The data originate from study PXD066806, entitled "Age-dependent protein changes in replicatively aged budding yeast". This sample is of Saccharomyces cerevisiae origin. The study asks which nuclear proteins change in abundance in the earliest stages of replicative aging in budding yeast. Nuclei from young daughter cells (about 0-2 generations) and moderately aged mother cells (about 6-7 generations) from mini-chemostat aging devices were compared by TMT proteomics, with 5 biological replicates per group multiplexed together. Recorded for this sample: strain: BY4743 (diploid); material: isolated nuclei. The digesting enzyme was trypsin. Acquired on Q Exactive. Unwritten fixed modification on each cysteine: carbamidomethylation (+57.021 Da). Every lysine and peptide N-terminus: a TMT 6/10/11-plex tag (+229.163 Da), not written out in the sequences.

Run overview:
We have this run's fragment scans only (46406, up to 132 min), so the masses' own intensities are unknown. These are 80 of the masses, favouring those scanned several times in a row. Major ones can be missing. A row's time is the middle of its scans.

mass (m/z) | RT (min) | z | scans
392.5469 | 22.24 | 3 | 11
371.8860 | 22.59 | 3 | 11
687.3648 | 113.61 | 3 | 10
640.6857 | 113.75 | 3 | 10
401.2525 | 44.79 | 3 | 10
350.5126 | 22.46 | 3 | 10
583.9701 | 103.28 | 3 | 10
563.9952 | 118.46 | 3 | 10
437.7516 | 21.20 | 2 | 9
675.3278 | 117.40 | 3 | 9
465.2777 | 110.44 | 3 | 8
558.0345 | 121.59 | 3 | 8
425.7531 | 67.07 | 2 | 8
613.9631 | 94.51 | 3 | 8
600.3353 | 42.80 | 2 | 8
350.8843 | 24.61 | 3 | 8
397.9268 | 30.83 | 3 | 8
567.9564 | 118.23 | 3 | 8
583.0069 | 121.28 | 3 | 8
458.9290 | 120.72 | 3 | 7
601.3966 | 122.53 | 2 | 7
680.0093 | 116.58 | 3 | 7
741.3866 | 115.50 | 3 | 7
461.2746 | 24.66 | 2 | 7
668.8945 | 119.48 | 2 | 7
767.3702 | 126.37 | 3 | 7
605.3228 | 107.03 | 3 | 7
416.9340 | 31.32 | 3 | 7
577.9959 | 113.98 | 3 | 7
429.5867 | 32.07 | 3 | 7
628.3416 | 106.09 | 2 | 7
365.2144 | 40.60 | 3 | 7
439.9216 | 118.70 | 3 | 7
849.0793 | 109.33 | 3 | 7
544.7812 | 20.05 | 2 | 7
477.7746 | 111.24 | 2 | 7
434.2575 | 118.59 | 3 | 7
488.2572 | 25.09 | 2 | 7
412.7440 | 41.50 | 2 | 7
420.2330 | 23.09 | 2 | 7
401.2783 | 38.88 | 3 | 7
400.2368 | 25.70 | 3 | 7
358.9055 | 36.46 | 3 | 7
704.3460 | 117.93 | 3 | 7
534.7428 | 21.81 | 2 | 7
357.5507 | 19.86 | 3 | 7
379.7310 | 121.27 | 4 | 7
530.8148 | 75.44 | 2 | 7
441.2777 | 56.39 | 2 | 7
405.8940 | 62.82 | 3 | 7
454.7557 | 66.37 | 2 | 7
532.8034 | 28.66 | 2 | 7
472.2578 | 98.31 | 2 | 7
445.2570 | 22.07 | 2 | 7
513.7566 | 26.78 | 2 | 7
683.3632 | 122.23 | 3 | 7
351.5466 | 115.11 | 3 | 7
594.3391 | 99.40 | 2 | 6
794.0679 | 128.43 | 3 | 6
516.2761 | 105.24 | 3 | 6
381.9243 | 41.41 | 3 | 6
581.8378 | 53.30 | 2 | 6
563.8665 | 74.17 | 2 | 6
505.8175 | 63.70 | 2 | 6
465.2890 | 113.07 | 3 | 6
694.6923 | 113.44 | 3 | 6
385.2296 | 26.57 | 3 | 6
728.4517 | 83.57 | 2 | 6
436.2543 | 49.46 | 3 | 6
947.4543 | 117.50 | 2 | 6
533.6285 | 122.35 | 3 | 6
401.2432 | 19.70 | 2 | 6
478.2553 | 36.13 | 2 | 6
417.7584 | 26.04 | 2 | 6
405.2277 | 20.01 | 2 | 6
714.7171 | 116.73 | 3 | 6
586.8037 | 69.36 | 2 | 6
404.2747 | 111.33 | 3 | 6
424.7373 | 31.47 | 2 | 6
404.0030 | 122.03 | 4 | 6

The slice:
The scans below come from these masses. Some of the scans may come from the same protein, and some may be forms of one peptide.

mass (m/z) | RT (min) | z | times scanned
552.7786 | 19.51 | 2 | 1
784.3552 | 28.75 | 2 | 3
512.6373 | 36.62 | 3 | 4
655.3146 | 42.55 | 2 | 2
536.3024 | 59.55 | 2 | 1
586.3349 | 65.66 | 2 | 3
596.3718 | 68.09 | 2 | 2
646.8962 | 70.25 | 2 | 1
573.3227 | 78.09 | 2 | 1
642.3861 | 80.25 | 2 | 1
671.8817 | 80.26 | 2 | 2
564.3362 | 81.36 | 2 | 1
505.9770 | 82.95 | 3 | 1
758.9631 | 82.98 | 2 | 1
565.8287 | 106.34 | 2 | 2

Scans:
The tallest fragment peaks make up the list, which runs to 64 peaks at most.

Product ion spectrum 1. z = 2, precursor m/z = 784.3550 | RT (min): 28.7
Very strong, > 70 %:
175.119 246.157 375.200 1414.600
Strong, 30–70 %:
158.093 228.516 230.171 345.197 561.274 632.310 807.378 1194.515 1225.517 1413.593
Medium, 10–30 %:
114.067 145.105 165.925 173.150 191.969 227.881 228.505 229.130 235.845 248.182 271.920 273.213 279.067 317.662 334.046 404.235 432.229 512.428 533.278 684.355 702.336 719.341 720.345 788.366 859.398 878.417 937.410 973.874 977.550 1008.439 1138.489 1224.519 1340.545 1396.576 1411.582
Possible peptides:
- DSEASSANSDEAR (very high)
Protein: rRNA biogenesis protein RRP5 (RRP5, Q05022)
Ions assigned: 246.157 y2 | 175.119 y1 | 375.200 y3 | 230.171 tag ion | 345.197 b1 | 561.274 b3 | 158.093 y1-NH3 | 632.310 b4 | 229.130 y2-NH3 | 404.235 a2 | 719.341 b5 | 788.366 b6-H2O | 533.278 a3 | 432.229 b2 | 859.398 b7-H2O

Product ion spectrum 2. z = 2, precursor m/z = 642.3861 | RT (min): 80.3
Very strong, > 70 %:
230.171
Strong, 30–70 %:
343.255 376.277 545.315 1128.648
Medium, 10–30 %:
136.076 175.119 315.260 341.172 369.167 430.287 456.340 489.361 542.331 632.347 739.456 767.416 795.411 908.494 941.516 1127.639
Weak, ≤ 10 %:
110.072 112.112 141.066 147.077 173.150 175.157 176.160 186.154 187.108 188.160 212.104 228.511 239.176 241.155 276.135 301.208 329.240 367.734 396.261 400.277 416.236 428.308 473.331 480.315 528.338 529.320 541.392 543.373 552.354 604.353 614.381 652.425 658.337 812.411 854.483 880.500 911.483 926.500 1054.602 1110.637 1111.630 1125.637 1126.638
Possible peptides:
- LSDSYLK (very high)
Protein: rRNA biogenesis protein RRP5 (RRP5, Q05022)
Ions assigned: 230.171 tag ion | 343.255 b1 | 545.315 b3 | 376.277 y1 | 739.456 y4 | 315.260 a1 | 941.516 y6 | 489.361 y2 | 795.411 b5 | 632.347 b4 | 767.416 a5 | 136.076 immonium Y | 430.287 b2 | 908.494 b6 | 652.425 y3 | 854.483 y5 | 604.353 a4 | 880.500 a6

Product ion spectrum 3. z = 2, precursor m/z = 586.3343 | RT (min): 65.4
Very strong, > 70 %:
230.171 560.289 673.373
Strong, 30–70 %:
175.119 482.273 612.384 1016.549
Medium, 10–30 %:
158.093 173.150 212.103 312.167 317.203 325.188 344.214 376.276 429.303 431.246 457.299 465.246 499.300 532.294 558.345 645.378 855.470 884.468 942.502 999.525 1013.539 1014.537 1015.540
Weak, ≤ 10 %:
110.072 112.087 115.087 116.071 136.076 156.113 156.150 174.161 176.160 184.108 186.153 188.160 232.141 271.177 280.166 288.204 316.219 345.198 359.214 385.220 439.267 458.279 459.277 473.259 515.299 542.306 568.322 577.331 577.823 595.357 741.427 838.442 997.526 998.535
Possible peptides:
- SNELPNLR (very high)
Protein: rRNA biogenesis protein RRP5 (RRP5, Q05022)
Ions assigned: 560.289 b3 | 230.171 tag ion | 673.373 b4 | 175.119 y1 | 482.273 y4-NH3 | 612.384 y5 | 532.294 a3 | 212.103 int PN | 884.468 b6 | 499.300 y4 | 645.378 a4 | 158.093 y1-NH3 | 431.246 b2 | 325.188 int LPN | 855.470 y7 | 317.203 b1 | 385.220 y3-NH3 | 288.204 y2 | 271.177 y2-NH3 | 112.087 immonium R-NH3 | 741.427 y6 | 577.823 precursor-NH3 2+ | 577.331 precursor-H2O 2+ | 595.357 y5-NH3 | 184.108 int PN-CO | 838.442 y7-NH3

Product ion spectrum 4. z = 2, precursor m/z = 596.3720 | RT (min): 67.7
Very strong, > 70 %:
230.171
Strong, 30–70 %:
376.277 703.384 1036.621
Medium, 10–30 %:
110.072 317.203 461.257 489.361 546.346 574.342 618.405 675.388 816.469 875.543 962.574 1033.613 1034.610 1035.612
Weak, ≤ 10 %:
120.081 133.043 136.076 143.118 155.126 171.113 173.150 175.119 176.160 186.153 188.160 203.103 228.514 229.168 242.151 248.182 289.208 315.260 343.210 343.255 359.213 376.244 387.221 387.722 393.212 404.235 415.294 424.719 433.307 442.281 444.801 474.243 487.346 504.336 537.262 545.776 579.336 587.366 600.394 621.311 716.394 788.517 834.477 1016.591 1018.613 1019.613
Possible peptides:
- SSGIELK (very high)
Protein: rRNA biogenesis protein RRP5 (RRP5, Q05022)
Ions assigned: 230.171 tag ion | 703.384 b5 | 376.277 y1 | 489.361 y2 | 461.257 b3 | 618.405 y3 | 574.342 b4 | 546.346 a4 | 875.543 y6 | 816.469 b6 | 317.203 b1 | 675.388 a5 | 289.208 a1 | 404.235 b2 | 587.366 precursor-H2O 2+ | 788.517 y5 | 376.244 a2 | 600.394 y3-H2O

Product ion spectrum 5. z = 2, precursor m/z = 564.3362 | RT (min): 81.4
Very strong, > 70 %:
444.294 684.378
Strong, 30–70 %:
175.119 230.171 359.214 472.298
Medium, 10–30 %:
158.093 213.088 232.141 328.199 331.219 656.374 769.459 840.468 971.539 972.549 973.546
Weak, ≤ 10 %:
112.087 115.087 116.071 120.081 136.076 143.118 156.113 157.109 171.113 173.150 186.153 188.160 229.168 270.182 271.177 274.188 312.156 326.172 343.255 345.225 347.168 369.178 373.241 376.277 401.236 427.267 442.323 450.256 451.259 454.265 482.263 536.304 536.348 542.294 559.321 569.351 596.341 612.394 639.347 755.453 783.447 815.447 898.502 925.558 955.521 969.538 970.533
Possible peptides:
- EIPDVGLR (very high)
Protein: rRNA biogenesis protein RRP5 (RRP5, Q05022)
Ions assigned: 444.294 y4 | 684.378 b4 | 359.214 b1 | 175.119 y1 | 472.298 b2 | 230.171 tag ion | 840.468 b6 | 656.374 y6 | 158.093 y1-NH3 | 331.219 a1 | 769.459 y7 | 213.088 int PD | 328.199 y3-NH3 | 427.267 y4-NH3 | 271.177 y2-NH3 | 639.347 y6-NH3 | 783.447 b5 | 143.118 int GL-CO | 112.087 immonium R-NH3 | 312.156 int PDV | 171.113 int GL | 345.225 y3 | 369.178 int PDVG | 482.263 int PDVGL | 542.294 y5-NH3 | 157.109 y1-H2O | 559.321 y5 | 326.172 int IPD | 569.351 b3 | 270.182 int VGL | 755.453 a5

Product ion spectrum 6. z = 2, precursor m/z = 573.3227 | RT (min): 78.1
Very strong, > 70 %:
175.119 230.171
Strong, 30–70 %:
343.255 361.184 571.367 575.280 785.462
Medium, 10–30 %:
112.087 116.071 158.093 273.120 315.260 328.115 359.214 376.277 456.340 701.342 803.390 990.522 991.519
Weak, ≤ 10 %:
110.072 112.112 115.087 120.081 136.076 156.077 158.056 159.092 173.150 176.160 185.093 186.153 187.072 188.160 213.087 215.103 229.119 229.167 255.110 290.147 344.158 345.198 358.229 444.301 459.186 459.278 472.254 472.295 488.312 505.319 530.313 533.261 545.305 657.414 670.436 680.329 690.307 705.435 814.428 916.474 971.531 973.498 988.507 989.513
Possible peptides:
- LLDVDADR (very high)
Protein: rRNA biogenesis protein RRP5 (RRP5, Q05022)
Ions assigned: 175.119 y1 | 230.171 tag ion | 361.184 y3 | 571.367 b3 | 785.462 b5 | 575.280 y5 | 343.255 b1 | 158.093 y1-NH3 | 315.260 a1 | 803.390 y7 | 456.340 b2 | 273.120 y2-NH3 | 112.087 immonium R-NH3 | 670.436 b4 | 971.531 b7 | 690.307 y6 | 187.072 int DA | 344.158 y3-NH3 | 215.103 int DV | 229.119 int LD | 290.147 y2 | 459.186 y4-NH3

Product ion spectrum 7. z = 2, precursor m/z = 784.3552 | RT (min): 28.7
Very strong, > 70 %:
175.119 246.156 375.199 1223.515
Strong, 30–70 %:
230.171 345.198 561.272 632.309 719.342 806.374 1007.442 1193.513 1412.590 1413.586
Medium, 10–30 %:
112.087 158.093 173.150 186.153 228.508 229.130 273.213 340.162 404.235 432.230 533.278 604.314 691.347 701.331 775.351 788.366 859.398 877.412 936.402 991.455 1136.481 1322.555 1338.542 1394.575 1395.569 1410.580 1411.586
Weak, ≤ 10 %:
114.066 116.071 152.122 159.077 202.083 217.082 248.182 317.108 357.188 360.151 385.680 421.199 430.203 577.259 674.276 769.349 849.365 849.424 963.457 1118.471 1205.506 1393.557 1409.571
The same precursor as scan 1 and at about the same time. Recurring here: that scan's b1, b2, b3, b4, b5, y1, y2 and y3.
Possible peptides:
- DSEASSANSDEAR (very high)
Protein: rRNA biogenesis protein RRP5 (RRP5, Q05022)
Ions assigned: 246.156 y2 | 375.199 y3 | 175.119 y1 | 1223.515 y12 | 561.272 b3 | 230.171 tag ion | 345.198 b1 | 1007.442 y10 | 632.309 b4 | 719.342 b5 | 1193.513 b10 | 806.374 b6 | 877.412 b7 | 158.093 y1-NH3 | 533.278 a3 | 788.366 b6-H2O | 991.455 b8 | 229.130 y2-NH3 | 404.235 a2 | 936.402 y9 | 432.230 b2 | 1322.555 b11 | 691.347 a5 | 112.087 immonium R-NH3 | 775.351 precursor-H2O 2+ | 1136.481 y11 | 859.398 b7-H2O | 701.331 b5-H2O | 604.314 a4 | 674.276 y6-NH3 | 849.365 y8 | 317.108 int NSD | 577.259 y5 | 963.457 a8 | 1205.506 y12-H2O | 217.082 int SE | 357.188 y3-H2O | 1118.471 y11-H2O | 159.077 int AS | 360.151 int SSAN | 202.083 int NS

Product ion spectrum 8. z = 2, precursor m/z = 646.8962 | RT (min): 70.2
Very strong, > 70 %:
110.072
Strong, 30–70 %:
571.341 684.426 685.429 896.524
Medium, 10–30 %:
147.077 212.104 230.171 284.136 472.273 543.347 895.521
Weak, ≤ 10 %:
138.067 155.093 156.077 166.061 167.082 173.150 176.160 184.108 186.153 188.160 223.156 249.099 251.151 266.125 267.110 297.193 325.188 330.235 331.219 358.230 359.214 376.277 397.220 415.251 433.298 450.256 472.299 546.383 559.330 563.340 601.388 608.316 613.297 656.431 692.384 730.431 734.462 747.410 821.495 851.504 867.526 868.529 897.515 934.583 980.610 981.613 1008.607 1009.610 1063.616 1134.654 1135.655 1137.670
Possible peptides:
- ELSSTIGK (moderate)
Protein: Small ribosomal subunit protein bS6m (MRP17, P28778), if the peptide is right
Ions assigned: 230.171 tag ion | 359.214 b1 | 433.298 y2 | 376.277 y1 | 331.219 a1 | 747.410 b5 | 821.495 y6 | 559.330 b3 | 934.583 y7 | 472.299 b2 | 546.383 y3 | 734.462 y5

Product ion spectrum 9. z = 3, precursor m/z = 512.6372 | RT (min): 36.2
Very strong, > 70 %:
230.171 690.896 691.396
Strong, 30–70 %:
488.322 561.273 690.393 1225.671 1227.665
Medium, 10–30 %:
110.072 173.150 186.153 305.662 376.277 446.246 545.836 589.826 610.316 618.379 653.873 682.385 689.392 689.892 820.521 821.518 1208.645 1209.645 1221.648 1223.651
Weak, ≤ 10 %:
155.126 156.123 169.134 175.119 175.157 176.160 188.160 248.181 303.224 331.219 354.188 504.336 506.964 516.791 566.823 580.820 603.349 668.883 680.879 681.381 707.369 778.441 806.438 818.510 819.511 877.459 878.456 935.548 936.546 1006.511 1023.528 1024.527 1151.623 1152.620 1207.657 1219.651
Possible peptides:
- TDDKNQK (very high)
Protein: rRNA biogenesis protein RRP5 (RRP5, Q05022)
Ions assigned: 230.171 tag ion | 561.273 b3 | 488.322 y4 2+ | 446.246 b2 | 376.277 y1 | 545.836 y5 2+ | 618.379 y3 | 504.336 y2 | 603.349 y6 2+ | 331.219 b1 | 516.791 b5 2+ | 506.964 precursor-NH3 3+ | 580.820 b6 2+ | 303.224 a1

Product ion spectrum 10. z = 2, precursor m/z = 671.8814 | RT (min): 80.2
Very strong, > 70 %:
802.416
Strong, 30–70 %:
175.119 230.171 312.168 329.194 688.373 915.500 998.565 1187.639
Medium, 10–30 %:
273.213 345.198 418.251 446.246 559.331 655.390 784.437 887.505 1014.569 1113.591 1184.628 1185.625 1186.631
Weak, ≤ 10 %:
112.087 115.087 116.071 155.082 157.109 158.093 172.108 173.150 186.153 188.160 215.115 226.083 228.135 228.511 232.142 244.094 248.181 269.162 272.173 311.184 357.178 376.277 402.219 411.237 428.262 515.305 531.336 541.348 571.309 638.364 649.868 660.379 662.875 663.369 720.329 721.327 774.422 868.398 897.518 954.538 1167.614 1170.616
Possible peptides:
- DTIENIVPGR (very high)
Protein: rRNA biogenesis protein RRP5 (RRP5, Q05022)
Ions assigned: 802.416 b5 | 329.194 y3 | 312.168 y3-NH3 | 998.565 y9 | 688.373 b4 | 915.500 b6 | 175.119 y1 | 230.171 tag ion | 345.198 b1 | 559.331 b3 | 446.246 b2 | 655.390 y6 | 887.505 a6 | 1014.569 b7 | 418.251 a2 | 784.437 y7 | 897.518 y8 | 428.262 y4 | 774.422 a5 | 531.336 a3 | 158.093 y1-NH3 | 215.115 y2-NH3 | 112.087 immonium R-NH3 | 357.178 int IEN | 155.082 int PG | 662.875 precursor-H2O 2+ | 638.364 y6-NH3 | 541.348 y5 | 244.094 int EN | 660.379 a4 | 663.369 precursor-NH3 2+ | 411.237 y4-NH3 | 232.142 y2 | 226.083 int EN-H2O | 228.135 int NI | 311.184 y3-H2O | 157.109 y1-H2O

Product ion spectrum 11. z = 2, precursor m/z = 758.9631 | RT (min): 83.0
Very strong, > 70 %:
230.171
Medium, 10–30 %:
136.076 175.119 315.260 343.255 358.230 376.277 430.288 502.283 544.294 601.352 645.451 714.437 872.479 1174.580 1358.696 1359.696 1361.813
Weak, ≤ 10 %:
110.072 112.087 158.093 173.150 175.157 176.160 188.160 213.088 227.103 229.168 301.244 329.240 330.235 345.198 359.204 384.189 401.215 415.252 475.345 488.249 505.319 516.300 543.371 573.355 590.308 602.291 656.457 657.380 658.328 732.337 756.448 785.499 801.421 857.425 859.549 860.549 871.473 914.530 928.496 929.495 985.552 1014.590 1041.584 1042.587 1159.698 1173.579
Possible peptides:
- QGEIVDGIVK isolated at M+1 (very high)
Protein: rRNA biogenesis protein RRP5 (RRP5, Q05022)
Ions assigned: 230.171 tag ion | 376.277 y1 | 544.294 b3 | 645.451 y4 | 358.230 b1 | 872.479 b6 M+1 | 475.345 y2 | 871.473 b6 | 330.235 a1 | 657.380 b4 | 929.495 b7 M+1 | 860.549 y6 M+1 | 928.496 b7 | 756.448 b5 | 1042.587 b8 M+1 | 415.252 b2 | 516.300 a3 | 1041.584 b8 | 859.549 y6

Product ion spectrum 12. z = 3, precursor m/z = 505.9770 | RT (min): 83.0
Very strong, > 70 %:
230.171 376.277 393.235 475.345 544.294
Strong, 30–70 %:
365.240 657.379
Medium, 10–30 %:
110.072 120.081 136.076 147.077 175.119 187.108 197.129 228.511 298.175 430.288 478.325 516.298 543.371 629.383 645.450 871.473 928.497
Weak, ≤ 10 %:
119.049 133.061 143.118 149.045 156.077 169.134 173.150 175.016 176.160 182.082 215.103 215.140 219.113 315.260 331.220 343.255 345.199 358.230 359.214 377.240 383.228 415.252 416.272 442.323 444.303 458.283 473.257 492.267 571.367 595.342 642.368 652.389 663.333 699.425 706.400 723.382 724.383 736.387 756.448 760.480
Possible peptides:
- QGEIVDGIVK (very high)
Protein: rRNA biogenesis protein RRP5 (RRP5, Q05022)
Ions assigned: 230.171 tag ion | 544.294 b3 | 376.277 y1 | 475.345 y2 | 657.379 b4 | 928.497 b7 | 871.473 b6 | 629.383 a4 | 516.298 a3 | 645.450 y4 | 358.230 b1 | 760.480 y5 | 415.252 b2 | 756.448 b5

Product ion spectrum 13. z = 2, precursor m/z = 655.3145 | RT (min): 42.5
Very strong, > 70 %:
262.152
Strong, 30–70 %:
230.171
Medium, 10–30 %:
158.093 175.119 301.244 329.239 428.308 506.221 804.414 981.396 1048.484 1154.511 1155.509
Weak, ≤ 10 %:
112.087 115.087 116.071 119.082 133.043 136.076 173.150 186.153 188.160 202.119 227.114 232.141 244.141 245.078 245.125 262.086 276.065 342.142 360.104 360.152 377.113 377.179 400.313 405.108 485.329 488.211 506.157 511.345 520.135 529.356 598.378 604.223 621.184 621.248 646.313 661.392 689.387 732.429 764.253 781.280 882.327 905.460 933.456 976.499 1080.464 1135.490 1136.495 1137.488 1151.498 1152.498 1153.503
Possible peptides:
- VVTCDEDSR (very high)
Protein: rRNA biogenesis protein RRP5 (RRP5, Q05022)
Ions assigned: 262.152 y2 | 230.171 tag ion | 329.239 b1 | 301.244 a1 | 804.414 b5 | 428.308 b2 | 1048.484 b7 | 175.119 y1 | 506.221 y4 | 981.396 y8 | 158.093 y1-NH3 | 245.125 y2-NH3 | 529.356 b3 | 882.327 y7 | 377.179 y3 | 112.087 immonium R-NH3 | 933.456 b6 | 133.043 immonium C(cam) | 244.141 y2-H2O | 689.387 b4 | 400.313 a2 | 276.065 int CD | 377.113 int TCD | 781.280 y6 | 360.152 y3-NH3 | 661.392 a4 | 520.135 int CDED | 905.460 a6 | 262.086 int TC | 511.345 b3-H2O | 621.248 y5 | 646.313 precursor-H2O 2+ | 245.078 int DE | 488.211 y4-H2O | 405.108 int CDE | 764.253 y6-NH3 | 604.223 y5-NH3 | 360.104 int DED | 506.157 int TCDE

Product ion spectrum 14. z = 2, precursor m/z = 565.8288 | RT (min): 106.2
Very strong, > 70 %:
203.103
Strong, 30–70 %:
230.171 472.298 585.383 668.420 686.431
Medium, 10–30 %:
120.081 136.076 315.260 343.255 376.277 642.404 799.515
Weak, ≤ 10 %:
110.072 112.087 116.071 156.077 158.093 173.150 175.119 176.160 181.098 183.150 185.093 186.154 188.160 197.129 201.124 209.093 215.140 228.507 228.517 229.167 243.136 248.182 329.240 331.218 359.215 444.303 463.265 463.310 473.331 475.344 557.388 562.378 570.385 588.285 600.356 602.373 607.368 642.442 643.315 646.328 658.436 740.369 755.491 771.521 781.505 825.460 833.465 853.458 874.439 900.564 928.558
Possible peptides:
- IELTIEPS (very high)
Protein: rRNA biogenesis protein RRP5 (RRP5, Q05022)
Ions assigned: 203.103 y2 | 686.431 b4 | 230.171 tag ion | 472.298 b2 | 585.383 b3 | 668.420 b4-H2O | 343.255 b1 | 315.260 a1 | 799.515 b5 | 658.436 a4 | 781.505 b5-H2O | 928.558 b6 | 444.303 a2 | 557.388 a3 | 771.521 a5 | 185.093 y2-H2O | 215.140 int LT | 900.564 a6 | 197.129 int LT-H2O | 243.136 int EL

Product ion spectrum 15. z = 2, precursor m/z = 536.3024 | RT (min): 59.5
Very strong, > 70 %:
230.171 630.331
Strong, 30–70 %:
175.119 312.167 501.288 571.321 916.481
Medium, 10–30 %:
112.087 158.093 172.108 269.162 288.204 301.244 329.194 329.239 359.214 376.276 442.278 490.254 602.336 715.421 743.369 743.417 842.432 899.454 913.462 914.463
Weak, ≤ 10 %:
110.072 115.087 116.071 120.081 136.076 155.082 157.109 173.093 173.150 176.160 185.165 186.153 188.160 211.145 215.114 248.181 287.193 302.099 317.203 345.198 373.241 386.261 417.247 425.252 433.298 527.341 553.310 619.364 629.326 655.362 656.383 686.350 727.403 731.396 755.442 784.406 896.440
Possible peptides:
- VGDELPGR (very high)
Protein: rRNA biogenesis protein RRP5 (RRP5, Q05022)
Ions assigned: 230.171 tag ion | 630.331 b4 | 175.119 y1 | 312.167 y3-NH3 | 501.288 b3 | 571.321 y5 | 329.194 y3 | 442.278 y4 | 743.417 b5 | 743.369 y7 | 602.336 a4 | 715.421 a5 | 301.244 a1 | 158.093 y1-NH3 | 329.239 b1 | 112.087 immonium R-NH3 | 155.082 int PG | 215.114 y2-NH3 | 553.310 y5-H2O | 302.099 int GDE | 386.261 b2 | 425.252 y4-NH3 | 211.145 int LP | 157.109 y1-H2O | 686.350 y6

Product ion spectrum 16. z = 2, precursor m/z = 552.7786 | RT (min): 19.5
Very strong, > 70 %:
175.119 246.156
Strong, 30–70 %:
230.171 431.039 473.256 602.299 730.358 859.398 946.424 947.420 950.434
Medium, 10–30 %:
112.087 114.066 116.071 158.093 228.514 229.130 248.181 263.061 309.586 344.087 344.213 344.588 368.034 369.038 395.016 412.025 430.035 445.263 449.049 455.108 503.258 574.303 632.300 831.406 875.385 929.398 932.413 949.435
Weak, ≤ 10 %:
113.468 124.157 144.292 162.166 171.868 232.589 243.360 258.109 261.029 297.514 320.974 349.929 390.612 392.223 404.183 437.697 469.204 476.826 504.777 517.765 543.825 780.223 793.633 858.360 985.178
Possible peptides:
- NEEQEAR (very high)
Protein: rRNA biogenesis protein RRP5 (RRP5, Q05022)
Ions assigned: 246.156 y2 | 175.119 y1 | 602.299 b3 | 730.358 b4 | 859.398 b5 | 473.256 b2 | 230.171 tag ion | 831.406 a5 | 158.093 y1-NH3 | 503.258 y4 | 574.303 a3 | 445.263 a2 | 632.300 y5 | 344.213 b1 | 112.087 immonium R-NH3 | 229.130 y2-NH3

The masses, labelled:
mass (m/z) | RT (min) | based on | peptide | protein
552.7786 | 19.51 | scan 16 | NEEQEAR | RRP5
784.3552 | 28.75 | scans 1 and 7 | DSEASSANSDEAR | RRP5
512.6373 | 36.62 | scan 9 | TDDKNQK | RRP5
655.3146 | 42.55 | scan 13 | VVTCDEDSR | RRP5
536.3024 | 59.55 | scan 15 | VGDELPGR | RRP5
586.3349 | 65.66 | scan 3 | SNELPNLR | RRP5
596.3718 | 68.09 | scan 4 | SSGIELK | RRP5
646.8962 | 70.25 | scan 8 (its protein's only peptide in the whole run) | ELSSTIGK (uncertain) | MRP17, if the peptide is right (rests on one peptide)
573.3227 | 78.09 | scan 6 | LLDVDADR | RRP5
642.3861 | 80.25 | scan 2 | LSDSYLK | RRP5
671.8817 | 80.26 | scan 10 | DTIENIVPGR | RRP5
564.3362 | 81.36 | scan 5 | EIPDVGLR | RRP5
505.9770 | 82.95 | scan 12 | QGEIVDGIVK | RRP5
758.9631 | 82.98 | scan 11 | QGEIVDGIVK isolated at M+1 | RRP5
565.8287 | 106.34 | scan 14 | IELTIEPS | RRP5

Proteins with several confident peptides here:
- Scans 1, 2, 3, 4, 5, 6, 7, 9, 10, 11, 12, 13, 14, 15 and 16: 13 peptides of rRNA biogenesis protein RRP5 (RRP5, Q05022). These scans cover residues 92-104, 198-205, 236-243, 523-529, 661-668, 687-696, 714-721, 851-857, 1087-1094, 1176-1185, 1209-1215, 1231-1239 and 1596-1602 of its 1729 residues.